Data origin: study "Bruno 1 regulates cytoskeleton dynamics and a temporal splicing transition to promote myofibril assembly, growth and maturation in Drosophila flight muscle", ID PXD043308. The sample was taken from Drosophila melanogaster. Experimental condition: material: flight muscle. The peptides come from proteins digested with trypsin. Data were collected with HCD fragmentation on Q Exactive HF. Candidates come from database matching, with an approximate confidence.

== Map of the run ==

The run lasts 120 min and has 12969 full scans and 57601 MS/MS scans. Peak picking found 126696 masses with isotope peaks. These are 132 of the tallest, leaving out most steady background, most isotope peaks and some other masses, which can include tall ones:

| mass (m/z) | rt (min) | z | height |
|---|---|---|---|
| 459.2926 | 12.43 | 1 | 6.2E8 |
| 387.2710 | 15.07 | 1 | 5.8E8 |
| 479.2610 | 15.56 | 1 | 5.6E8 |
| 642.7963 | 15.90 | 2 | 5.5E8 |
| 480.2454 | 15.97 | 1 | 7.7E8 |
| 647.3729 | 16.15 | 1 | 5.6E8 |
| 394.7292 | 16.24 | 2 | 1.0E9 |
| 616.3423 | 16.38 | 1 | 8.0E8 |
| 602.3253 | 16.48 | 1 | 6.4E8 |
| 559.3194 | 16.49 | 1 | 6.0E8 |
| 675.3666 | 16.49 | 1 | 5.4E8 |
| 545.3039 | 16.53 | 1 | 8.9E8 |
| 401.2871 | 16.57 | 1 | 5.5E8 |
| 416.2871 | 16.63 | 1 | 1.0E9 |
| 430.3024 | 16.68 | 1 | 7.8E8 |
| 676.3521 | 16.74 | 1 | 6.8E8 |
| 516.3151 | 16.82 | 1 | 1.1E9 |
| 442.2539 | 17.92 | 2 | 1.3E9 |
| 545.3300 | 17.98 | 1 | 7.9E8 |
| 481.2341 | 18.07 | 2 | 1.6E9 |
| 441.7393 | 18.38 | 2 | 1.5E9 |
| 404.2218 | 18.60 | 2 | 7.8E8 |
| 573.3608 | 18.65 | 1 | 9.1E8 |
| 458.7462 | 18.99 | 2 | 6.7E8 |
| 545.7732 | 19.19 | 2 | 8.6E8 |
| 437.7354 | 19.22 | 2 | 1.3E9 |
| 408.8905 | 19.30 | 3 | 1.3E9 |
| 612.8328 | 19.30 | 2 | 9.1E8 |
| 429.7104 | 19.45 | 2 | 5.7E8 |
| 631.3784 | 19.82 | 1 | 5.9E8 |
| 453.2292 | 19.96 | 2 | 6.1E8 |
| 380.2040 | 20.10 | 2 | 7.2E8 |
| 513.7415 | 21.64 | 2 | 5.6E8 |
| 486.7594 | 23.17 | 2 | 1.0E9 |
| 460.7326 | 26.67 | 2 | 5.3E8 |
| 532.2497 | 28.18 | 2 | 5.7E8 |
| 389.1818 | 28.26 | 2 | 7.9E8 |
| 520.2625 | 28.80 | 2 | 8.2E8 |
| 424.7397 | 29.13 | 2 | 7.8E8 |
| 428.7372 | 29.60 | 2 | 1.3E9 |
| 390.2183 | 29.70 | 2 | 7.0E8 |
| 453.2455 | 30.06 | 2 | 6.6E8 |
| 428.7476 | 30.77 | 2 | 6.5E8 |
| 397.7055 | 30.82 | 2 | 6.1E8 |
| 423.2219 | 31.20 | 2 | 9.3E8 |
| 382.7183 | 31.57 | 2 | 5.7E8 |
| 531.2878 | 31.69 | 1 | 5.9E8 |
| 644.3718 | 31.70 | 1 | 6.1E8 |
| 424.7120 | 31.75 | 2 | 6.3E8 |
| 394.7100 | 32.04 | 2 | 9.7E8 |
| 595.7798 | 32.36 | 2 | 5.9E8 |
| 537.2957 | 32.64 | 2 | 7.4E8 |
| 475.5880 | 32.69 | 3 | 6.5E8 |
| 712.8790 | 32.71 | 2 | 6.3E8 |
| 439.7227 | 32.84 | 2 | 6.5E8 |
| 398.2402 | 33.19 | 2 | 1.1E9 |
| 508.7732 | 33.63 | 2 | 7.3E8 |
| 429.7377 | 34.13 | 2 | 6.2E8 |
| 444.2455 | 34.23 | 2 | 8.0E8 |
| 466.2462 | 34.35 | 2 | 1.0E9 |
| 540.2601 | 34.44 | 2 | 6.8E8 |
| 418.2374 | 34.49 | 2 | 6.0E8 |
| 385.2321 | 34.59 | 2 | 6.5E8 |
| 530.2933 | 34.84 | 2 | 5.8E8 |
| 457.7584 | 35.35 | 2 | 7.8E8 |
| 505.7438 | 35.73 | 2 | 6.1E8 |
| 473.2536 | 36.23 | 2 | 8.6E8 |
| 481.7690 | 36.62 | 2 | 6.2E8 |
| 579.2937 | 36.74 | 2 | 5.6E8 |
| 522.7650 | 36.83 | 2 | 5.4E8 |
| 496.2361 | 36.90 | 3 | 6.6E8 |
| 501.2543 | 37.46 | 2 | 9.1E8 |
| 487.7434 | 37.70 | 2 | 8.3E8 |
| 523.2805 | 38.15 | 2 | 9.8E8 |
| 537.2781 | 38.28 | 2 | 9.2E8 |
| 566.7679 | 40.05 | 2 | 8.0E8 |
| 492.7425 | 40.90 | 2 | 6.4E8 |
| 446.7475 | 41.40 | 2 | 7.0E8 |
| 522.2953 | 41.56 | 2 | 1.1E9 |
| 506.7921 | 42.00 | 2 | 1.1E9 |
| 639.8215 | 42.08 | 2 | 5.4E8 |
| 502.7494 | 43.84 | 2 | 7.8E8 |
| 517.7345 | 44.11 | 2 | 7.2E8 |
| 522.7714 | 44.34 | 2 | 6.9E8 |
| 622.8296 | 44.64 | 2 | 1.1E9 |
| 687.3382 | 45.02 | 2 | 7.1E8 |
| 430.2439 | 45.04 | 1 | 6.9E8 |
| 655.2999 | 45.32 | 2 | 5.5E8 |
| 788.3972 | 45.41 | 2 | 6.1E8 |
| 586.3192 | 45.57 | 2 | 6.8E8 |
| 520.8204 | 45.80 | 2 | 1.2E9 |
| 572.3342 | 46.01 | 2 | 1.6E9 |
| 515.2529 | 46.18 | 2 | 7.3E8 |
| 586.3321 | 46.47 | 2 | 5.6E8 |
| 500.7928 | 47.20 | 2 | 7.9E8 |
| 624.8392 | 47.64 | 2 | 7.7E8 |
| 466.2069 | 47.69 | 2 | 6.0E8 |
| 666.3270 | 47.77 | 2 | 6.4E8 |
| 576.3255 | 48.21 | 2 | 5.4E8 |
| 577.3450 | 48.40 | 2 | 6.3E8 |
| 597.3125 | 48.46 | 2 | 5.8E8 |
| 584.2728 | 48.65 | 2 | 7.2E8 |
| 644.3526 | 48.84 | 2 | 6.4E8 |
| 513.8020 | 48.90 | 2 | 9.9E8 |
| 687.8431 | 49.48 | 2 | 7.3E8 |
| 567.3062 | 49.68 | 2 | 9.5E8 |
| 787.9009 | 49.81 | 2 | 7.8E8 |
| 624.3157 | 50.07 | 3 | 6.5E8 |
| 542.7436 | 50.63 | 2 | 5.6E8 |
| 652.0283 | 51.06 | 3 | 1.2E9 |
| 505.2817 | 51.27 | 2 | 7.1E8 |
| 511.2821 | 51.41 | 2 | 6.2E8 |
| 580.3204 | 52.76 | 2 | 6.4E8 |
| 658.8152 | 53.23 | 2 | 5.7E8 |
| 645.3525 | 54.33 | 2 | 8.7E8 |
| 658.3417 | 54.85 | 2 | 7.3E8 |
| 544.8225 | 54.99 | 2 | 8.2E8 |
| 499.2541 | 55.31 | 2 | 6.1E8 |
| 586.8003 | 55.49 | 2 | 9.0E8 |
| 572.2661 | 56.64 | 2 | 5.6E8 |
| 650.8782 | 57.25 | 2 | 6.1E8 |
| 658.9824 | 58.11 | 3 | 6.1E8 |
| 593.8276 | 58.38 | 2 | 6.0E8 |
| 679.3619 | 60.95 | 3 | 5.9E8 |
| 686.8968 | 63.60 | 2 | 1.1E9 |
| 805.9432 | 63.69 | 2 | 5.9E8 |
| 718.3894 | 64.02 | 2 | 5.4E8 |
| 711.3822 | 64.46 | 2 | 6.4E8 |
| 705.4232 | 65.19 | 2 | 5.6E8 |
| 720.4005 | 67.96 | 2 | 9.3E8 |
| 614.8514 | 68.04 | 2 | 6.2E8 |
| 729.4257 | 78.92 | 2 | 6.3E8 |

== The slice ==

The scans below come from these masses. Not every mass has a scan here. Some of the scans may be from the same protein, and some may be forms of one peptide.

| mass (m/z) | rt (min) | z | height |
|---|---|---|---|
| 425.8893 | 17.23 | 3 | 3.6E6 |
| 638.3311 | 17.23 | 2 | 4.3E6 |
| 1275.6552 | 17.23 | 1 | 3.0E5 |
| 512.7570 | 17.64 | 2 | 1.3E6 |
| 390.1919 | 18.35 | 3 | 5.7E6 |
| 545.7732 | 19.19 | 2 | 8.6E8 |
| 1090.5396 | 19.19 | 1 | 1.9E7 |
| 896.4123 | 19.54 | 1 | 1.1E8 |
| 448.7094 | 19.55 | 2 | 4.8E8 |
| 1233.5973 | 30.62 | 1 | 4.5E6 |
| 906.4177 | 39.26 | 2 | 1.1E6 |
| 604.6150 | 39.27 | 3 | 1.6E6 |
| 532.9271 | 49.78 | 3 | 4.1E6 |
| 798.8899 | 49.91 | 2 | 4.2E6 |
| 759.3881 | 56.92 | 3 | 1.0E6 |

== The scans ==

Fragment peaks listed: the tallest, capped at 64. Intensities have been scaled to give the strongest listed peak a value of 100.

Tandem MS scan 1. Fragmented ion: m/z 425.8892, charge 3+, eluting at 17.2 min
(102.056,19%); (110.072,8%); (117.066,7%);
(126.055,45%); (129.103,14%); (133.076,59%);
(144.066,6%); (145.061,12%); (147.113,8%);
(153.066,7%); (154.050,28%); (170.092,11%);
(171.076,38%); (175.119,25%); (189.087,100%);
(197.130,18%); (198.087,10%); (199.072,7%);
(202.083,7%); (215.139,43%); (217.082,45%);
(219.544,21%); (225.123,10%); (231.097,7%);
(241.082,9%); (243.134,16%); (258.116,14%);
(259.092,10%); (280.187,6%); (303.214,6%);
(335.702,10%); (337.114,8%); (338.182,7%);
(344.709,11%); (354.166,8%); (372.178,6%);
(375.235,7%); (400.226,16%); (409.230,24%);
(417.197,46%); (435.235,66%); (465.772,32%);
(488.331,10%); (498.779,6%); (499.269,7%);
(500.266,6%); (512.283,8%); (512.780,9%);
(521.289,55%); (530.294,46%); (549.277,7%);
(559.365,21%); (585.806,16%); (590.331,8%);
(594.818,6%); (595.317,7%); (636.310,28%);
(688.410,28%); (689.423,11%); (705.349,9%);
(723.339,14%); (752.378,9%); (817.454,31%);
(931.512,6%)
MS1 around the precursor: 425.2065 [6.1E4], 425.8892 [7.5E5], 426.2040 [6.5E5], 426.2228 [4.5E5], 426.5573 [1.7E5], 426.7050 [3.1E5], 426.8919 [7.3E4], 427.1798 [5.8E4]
Rank 1: SEELEEAK(cam)RK
Confidence: probable
From: Myosin heavy chain, muscle (Mhc, P05661)
Ions assigned:
m/z 147.113: y1
m/z 303.214: y2
m/z 488.331: y3
m/z 559.365: y4
m/z 280.187: y4^2
m/z 688.410: y5
m/z 344.709: y5^2
m/z 817.454: y6
m/z 409.230: y6^2
m/z 465.772: y7^2
m/z 530.294: y8^2
m/z 594.818: y9^2
m/z 217.082: b2
m/z 129.103: y1-H2O
m/z 335.702: y5-H2O^2
m/z 400.226: y6-H2O^2
m/z 521.289: y8-H2O^2
m/z 585.806: y9-H2O^2
m/z 199.072: b2-H2O
m/z 189.087: a2
m/z 354.166: internal EEL-H2O
m/z 372.178: internal EEL
m/z 102.056: imm. E
m/z 595.317: y9^2 13C

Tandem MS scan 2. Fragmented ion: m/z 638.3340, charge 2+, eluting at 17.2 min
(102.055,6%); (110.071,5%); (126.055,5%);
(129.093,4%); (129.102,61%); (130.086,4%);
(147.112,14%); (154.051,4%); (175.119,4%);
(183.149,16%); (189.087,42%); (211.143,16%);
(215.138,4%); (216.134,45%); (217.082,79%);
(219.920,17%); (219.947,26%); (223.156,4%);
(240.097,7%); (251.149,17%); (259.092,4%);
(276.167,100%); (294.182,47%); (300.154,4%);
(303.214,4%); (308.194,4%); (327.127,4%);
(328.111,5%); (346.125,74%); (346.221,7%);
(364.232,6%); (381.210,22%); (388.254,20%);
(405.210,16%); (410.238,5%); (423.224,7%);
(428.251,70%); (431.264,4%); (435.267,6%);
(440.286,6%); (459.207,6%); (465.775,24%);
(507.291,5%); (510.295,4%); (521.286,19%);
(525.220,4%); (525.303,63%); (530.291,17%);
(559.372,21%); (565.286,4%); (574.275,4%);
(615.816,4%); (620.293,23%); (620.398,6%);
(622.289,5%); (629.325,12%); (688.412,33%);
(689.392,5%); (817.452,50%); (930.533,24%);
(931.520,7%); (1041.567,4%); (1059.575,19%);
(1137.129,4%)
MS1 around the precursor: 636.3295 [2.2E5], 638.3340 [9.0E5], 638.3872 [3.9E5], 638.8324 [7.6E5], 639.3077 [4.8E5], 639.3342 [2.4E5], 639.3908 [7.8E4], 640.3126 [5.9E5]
The same neutral mass as scan 1, in a different charge state and at about the same time. Recurring here: scan 1's b2, y1, y2, y4, y5, y6, y7^2 and y8^2.
Rank 1: SEELEEAK(cam)RK
Confidence: likely
From: Myosin heavy chain, muscle (Mhc, P05661), if the peptide is right
Ions assigned:
m/z 147.112: y1
m/z 303.214: y2
m/z 559.372: y4
m/z 688.412: y5
m/z 817.452: y6
m/z 930.533: y7
m/z 465.775: y7^2
m/z 1059.575: y8
m/z 530.291: y8^2
m/z 217.082: b2
m/z 346.125: b3
m/z 459.207: b4
m/z 565.286: b9^2
m/z 129.102: y1-H2O
m/z 130.086: y1-NH3
m/z 1041.567: y8-H2O
m/z 521.286: y8-H2O^2
m/z 328.111: b3-H2O
m/z 189.087: a2
m/z 629.325: precursor-H2O^2
m/z 102.055: imm. E

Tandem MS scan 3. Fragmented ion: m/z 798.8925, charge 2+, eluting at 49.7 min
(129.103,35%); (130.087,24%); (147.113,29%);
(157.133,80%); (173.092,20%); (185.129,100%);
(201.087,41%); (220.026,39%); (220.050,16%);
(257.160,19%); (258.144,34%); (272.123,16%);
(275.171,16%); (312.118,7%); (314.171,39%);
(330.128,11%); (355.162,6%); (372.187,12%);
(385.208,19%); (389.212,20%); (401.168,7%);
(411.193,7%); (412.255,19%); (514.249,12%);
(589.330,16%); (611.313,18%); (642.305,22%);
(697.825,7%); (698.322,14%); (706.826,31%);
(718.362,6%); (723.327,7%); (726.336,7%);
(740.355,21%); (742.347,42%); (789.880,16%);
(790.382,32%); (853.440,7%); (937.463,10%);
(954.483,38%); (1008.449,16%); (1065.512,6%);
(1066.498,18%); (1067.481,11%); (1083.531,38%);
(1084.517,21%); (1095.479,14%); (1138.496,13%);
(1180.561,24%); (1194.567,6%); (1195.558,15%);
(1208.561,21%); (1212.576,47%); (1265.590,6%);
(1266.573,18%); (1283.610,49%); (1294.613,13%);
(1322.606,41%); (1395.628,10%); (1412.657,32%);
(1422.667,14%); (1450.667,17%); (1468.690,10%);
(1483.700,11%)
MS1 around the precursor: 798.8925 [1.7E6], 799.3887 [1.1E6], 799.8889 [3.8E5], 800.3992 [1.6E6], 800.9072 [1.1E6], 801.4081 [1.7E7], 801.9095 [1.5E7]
Rank 1: no confident match

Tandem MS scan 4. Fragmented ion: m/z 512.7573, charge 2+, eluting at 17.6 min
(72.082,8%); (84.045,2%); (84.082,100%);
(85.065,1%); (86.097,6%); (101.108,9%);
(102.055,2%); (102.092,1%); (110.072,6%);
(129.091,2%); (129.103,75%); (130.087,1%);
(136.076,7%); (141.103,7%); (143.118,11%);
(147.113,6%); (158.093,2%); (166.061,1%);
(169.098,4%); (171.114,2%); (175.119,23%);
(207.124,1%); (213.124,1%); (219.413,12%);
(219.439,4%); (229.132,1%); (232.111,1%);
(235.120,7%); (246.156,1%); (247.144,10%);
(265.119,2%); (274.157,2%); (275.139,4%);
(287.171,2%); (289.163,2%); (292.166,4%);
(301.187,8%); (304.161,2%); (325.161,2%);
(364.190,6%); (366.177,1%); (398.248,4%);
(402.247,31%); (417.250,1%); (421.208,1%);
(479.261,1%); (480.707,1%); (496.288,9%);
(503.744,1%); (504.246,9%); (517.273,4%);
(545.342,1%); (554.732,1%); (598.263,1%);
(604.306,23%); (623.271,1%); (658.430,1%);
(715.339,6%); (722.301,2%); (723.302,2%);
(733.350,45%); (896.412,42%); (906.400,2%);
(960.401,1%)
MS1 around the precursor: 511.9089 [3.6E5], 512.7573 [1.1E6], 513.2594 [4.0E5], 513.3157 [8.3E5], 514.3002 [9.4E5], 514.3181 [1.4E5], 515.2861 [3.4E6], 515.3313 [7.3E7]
Rank 1: KYESDGVAR
Confidence: confident
From: Myosin heavy chain, muscle (Mhc, P05661)
Ions assigned:
m/z 175.119: y1
m/z 246.156: y2
m/z 402.247: y4
m/z 517.273: y5
m/z 604.306: y6
m/z 733.350: y7
m/z 896.412: y8
m/z 292.166: b2
m/z 421.208: b3
m/z 623.271: b5
m/z 158.093: y1-NH3
m/z 229.132: y2-NH3
m/z 715.339: y7-H2O
m/z 274.157: b2-H2O
m/z 275.139: b2-NH3
m/z 101.108: a1
m/z 504.246: precursor-NH3^2
m/z 143.118: internal VA-CO
m/z 171.114: internal VA
m/z 72.082: imm. V
m/z 84.045: imm. E-H2O
m/z 84.082: imm. K-NH3
m/z 102.055: imm. E
m/z 136.076: imm. Y

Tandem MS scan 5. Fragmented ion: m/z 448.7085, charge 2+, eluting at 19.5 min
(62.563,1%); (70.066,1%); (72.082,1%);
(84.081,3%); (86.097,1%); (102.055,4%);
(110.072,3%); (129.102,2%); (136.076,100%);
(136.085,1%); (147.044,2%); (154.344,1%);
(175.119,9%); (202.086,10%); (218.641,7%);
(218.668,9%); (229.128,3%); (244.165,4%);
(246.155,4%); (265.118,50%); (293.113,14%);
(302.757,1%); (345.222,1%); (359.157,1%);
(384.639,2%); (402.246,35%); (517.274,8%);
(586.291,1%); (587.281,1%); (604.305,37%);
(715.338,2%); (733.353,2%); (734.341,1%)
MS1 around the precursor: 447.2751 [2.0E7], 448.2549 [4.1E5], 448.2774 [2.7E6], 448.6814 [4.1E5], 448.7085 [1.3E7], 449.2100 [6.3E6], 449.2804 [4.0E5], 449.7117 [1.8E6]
Against scan 4, this peptide measures about 128.10 Da lighter. Recurring here: scan 4's y1, y2, y4, y5, y6 and y7. Shifted by that mass: scan 4's b3 to 293.113 (b2 here).
Rank 1: YESDGVAR
Confidence: confident
From: Myosin heavy chain, muscle (Mhc, P05661)
Ions assigned:
m/z 175.119: y1
m/z 246.155: y2
m/z 345.222: y3
m/z 402.246: y4
m/z 517.274: y5
m/z 604.305: y6
m/z 733.353: y7
m/z 293.113: b2
m/z 229.128: y2-NH3
m/z 586.291: y6-H2O
m/z 587.281: y6-NH3
m/z 715.338: y7-H2O
m/z 265.118: a2
m/z 359.157: internal SDGV
m/z 72.082: imm. V
m/z 102.055: imm. E
m/z 136.076: imm. Y

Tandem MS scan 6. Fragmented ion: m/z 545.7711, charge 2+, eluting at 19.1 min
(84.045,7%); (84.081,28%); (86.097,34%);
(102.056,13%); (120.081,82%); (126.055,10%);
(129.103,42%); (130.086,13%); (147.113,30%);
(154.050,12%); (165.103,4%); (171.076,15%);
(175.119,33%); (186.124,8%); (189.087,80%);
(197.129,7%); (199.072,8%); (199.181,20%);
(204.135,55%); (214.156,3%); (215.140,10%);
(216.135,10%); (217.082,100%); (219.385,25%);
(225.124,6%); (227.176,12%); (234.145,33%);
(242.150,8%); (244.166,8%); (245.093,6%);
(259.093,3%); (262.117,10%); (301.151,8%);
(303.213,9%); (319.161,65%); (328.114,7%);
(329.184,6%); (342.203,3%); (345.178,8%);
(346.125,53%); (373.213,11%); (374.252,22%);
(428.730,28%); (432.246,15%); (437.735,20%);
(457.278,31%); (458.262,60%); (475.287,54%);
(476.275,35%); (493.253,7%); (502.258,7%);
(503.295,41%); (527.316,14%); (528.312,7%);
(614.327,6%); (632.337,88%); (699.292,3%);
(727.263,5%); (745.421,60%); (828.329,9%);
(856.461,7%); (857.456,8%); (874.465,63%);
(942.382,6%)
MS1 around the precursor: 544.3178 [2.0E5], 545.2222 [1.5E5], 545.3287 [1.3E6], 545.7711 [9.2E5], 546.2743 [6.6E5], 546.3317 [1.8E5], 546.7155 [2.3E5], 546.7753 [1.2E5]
Relative to scan 1, the neutral mass is about 185.12 Da lighter. Shared peaks include that scan's b2. Moved by the same mass, divided by the ion's charge: that scan's y3 to 303.213 (y2 here), y4 to 374.252 (y3 here), y5 to 503.295 (y4 here), y6 to 632.337 (y5 here), y7^2 to 373.213 (y6^2 here).
Rank 1: SEELEEAKR
Confidence: confident
From: Myosin heavy chain, muscle (Mhc, P05661)
Ions assigned:
m/z 175.119: y1
m/z 303.213: y2
m/z 374.252: y3
m/z 503.295: y4
m/z 632.337: y5
m/z 745.421: y6
m/z 373.213: y6^2
m/z 874.465: y7
m/z 437.735: y7^2
m/z 502.258: y8^2
m/z 217.082: b2
m/z 346.125: b3
m/z 614.327: y5-H2O
m/z 856.461: y7-H2O
m/z 428.730: y7-H2O^2
m/z 493.253: y8-H2O^2
m/z 199.072: b2-H2O
m/z 328.114: b3-H2O
m/z 189.087: a2
m/z 259.093: internal EE
m/z 329.184: internal EAK
m/z 84.045: imm. E-H2O
m/z 84.081: imm. K-NH3
m/z 86.097: imm. L/I
m/z 102.056: imm. E

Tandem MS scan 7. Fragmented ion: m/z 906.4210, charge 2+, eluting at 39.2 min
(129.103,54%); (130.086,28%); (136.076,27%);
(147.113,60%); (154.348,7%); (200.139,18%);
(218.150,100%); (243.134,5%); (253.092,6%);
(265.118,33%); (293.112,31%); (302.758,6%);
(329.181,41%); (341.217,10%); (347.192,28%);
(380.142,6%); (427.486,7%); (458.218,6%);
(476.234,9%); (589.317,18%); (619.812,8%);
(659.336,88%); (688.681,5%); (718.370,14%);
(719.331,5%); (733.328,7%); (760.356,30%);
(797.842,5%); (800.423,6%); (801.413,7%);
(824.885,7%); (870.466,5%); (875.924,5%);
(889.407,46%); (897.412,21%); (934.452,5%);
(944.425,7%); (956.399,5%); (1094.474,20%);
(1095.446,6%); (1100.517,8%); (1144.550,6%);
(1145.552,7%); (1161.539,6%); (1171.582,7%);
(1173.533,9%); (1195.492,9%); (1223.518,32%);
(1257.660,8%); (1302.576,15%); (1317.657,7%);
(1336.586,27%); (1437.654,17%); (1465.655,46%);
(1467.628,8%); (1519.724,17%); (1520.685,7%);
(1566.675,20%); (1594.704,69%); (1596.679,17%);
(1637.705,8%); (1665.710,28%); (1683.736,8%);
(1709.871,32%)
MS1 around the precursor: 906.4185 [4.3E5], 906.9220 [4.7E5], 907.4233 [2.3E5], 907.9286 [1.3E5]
Against scan 5, the neutral mass is about 915.43 Da heavier. The peaks in common include that scan's b2. Shifted by that mass: that scan's y4 to 1317.657 (y12 here), y6 to 1519.724 (y14 here).
Rank 1: YESDGVARSEELEEAK
Confidence: confident
From: Myosin heavy chain, muscle (Mhc, P05661)
Ions assigned:
m/z 147.113: y1
m/z 218.150: y2
m/z 347.192: y3
m/z 476.234: y4
m/z 589.317: y5
m/z 718.370: y6
m/z 934.452: y8
m/z 1317.657: y12
m/z 659.336: y12^2
m/z 1519.724: y14
m/z 760.356: y14^2
m/z 824.885: y15^2
m/z 293.112: b2
m/z 380.142: b3
m/z 1094.474: b10
m/z 1223.518: b11
m/z 1336.586: b12
m/z 1465.655: b13
m/z 733.328: b13^2
m/z 1594.704: b14
m/z 797.842: b14^2
m/z 1665.710: b15
m/z 129.103: y1-H2O
m/z 130.086: y1-NH3
m/z 200.139: y2-H2O
m/z 329.181: y3-H2O
m/z 458.218: y4-H2O
m/z 1144.550: y10-NH3
m/z 265.118: a2
m/z 1437.654: a13
m/z 897.412: precursor-H2O^2
m/z 243.134: internal EL
m/z 136.076: imm. Y
m/z 1145.552: y10-NH3 13C

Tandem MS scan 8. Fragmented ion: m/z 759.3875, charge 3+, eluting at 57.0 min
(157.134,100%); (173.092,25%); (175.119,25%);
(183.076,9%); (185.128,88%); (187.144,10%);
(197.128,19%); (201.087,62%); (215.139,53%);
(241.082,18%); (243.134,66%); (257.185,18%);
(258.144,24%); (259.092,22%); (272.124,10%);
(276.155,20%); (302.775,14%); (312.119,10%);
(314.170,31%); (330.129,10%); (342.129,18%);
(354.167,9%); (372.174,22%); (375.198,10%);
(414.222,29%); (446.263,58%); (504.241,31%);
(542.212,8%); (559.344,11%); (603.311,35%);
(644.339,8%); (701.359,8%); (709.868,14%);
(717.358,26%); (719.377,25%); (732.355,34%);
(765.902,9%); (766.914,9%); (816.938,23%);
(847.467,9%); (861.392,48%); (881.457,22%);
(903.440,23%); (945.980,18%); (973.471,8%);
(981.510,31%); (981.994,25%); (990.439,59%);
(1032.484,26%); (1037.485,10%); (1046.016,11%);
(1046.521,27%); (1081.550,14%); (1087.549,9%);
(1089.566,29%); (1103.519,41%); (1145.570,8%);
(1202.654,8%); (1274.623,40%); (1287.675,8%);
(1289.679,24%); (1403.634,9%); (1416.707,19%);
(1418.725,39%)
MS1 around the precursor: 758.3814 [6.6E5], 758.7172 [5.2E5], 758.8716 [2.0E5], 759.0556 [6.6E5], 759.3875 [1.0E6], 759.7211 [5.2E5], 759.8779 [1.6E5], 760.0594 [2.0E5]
Rank 1: LAEAEETIESLNQKC(cam)IGLEK as its M+1 isotope
Confidence: confident
From: Myosin heavy chain, muscle (Mhc, P05661)
Ions assigned:
m/z 276.155: y2
m/z 446.263: y4
m/z 559.344: y5
m/z 719.377: y6
m/z 847.467: y7
m/z 1089.566: y9
m/z 1202.654: y10
m/z 1289.679: y11
m/z 1418.725: y12
m/z 709.868: y12^2
m/z 816.938: y14^2
m/z 881.457: y15^2
m/z 945.980: y16^2
m/z 981.510: y17^2
m/z 1046.016: y18^2
m/z 1081.550: y19^2
m/z 185.128: b2
m/z 314.170: b3
m/z 258.144: y2-H2O
m/z 701.359: y6-H2O
m/z 1037.485: y18-NH3^2
m/z 157.134: a2
m/z 272.124: internal AEA
m/z 312.119: internal EAE-H2O
m/z 330.129: internal EAE
m/z 1046.521: y18^2 13C

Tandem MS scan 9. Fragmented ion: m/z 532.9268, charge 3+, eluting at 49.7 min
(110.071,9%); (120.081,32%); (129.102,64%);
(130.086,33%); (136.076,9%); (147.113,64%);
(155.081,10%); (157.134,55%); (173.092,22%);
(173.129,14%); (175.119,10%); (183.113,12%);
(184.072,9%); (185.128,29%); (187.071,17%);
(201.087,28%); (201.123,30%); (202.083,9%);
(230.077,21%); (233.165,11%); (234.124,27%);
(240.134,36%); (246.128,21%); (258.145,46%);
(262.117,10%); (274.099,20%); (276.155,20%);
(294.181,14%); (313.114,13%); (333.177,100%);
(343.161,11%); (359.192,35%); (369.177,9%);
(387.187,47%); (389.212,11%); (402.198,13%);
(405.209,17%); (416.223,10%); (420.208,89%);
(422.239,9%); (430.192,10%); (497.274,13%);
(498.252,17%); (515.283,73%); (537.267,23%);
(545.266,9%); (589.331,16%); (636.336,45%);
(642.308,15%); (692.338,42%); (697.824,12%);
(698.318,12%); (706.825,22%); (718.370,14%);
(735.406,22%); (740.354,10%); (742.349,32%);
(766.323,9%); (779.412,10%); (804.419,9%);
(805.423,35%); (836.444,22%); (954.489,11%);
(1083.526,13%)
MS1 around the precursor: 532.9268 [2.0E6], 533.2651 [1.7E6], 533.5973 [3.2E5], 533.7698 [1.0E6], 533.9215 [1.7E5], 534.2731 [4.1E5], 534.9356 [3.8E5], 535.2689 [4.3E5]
Rank 1: LAEAEETIESLNQK + a sodium ion in place of a proton (+21.982 Da) (site open)
Confidence: probable
From: Myosin heavy chain, muscle (Mhc, P05661)
Ions assigned:
m/z 147.113: y1
m/z 389.212: y3
m/z 589.331: y5
m/z 740.354: y6
m/z 954.489: y8
m/z 1083.526: y9
m/z 642.308: y11^2
m/z 706.825: y12^2
m/z 742.349: y13^2
m/z 185.128: b2
m/z 129.102: y1-H2O
m/z 130.086: y1-NH3
m/z 258.145: y2-NH3
m/z 697.824: y12-H2O^2
m/z 698.318: y12-NH3^2
m/z 157.134: a2

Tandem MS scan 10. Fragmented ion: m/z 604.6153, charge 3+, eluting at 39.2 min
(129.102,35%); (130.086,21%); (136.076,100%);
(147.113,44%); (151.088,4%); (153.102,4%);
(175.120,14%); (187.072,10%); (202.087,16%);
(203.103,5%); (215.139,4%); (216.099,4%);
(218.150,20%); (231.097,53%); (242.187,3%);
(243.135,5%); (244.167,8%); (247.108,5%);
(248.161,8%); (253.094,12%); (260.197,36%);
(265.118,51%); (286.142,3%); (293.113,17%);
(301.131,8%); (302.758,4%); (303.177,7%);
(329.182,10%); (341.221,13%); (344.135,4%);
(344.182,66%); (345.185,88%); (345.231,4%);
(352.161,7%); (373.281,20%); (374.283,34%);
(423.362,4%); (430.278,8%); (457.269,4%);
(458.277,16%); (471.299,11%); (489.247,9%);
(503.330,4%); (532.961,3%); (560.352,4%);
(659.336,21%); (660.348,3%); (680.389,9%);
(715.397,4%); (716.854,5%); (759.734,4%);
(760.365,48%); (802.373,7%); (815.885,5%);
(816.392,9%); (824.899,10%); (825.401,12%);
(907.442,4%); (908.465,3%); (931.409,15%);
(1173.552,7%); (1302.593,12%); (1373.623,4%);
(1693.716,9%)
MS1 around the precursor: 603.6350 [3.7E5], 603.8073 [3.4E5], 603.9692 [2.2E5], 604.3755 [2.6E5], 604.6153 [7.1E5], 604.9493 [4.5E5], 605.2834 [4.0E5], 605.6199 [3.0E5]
The same neutral mass as scan 7, at another charge and at about the same time. The peaks in common include that scan's b2, y1, y2, y12^2 and y14^2.
Rank 1: YESDGVARSEELEEAK
Confidence: probable
From: Myosin heavy chain, muscle (Mhc, P05661)
Ions assigned:
m/z 147.113: y1
m/z 218.150: y2
m/z 659.336: y12^2
m/z 716.854: y13^2
m/z 760.365: y14^2
m/z 293.113: b2
m/z 129.102: y1-H2O
m/z 130.086: y1-NH3
m/z 329.182: y3-H2O
m/z 815.885: y15-H2O^2
m/z 265.118: a2
m/z 136.076: imm. Y
m/z 816.392: y15-H2O^2 13C

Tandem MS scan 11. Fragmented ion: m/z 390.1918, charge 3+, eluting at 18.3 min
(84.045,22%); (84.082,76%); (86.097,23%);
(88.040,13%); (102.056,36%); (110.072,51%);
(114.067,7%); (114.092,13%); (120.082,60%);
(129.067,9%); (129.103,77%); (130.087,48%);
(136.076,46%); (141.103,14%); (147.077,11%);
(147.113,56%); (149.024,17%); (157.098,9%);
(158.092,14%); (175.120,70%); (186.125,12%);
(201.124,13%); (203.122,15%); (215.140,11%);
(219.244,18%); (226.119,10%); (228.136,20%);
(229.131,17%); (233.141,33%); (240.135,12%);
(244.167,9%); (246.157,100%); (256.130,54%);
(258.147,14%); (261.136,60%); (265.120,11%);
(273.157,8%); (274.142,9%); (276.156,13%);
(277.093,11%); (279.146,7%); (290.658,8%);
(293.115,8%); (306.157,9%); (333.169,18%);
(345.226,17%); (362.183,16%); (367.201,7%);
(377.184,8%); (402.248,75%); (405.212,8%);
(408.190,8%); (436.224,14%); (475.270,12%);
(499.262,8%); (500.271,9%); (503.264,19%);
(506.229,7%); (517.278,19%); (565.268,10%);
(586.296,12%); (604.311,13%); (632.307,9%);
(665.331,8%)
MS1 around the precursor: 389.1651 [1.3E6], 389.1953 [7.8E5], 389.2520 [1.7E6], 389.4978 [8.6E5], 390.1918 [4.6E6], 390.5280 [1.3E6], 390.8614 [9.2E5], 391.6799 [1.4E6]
Rank 1: SK(cam)YESDGVAR
Confidence: possible
Also possible: (cam)-SKYESDGVAR - unlikely
From: Myosin heavy chain, muscle (Mhc, P05661), if the peptide is right
Ions assigned (best match):
m/z 175.120: y1
m/z 246.157: y2
m/z 345.226: y3
m/z 402.248: y4
m/z 517.278: y5
m/z 604.311: y6
m/z 273.157: b2
m/z 436.224: b3
m/z 565.268: b4
m/z 158.092: y1-NH3
m/z 229.131: y2-NH3
m/z 499.262: y5-H2O
m/z 586.296: y6-H2O
m/z 256.130: b2-NH3
m/z 228.136: internal GVA
m/z 84.045: imm. E-H2O
m/z 88.040: imm. D
m/z 102.056: imm. E
m/z 136.076: imm. Y

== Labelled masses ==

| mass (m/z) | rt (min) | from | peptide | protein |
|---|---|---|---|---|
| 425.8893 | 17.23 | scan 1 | SEELEEAK(cam)RK | Mhc |
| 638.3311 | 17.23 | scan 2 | SEELEEAK(cam)RK (uncertain) | Mhc, if the peptide is right |
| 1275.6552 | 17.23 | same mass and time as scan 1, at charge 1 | SEELEEAK(cam)RK | Mhc |
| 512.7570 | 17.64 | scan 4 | KYESDGVAR | Mhc |
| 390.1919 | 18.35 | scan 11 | SK(cam)YESDGVAR (only a guess) | Mhc, if the peptide is right |
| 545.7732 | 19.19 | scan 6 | SEELEEAKR | Mhc |
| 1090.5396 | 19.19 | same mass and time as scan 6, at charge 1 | SEELEEAKR | Mhc |
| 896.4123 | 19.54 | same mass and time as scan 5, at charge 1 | YESDGVAR | Mhc |
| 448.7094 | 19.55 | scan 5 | YESDGVAR | Mhc |
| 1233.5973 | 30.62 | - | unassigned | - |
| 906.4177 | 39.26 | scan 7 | YESDGVARSEELEEAK | Mhc |
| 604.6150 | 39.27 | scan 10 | YESDGVARSEELEEAK | Mhc |
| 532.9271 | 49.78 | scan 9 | LAEAEETIESLNQK, carrying a sodium ion in place of a proton (+21.982 Da) at an undetermined site | Mhc |
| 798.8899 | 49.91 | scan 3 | unassigned | - |
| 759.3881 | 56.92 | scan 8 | LAEAEETIESLNQKC(cam)IGLEK as its M+1 isotope | Mhc |

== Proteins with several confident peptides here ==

- Scans 1, 4, 5, 6, 7, 8, 9 and 10: 7 peptides of Myosin heavy chain, muscle (Mhc, P05661). These scans cover residues 1373-1391 and 1396-1415 of its 1962 residues. Scans 2 and 11 may belong here too.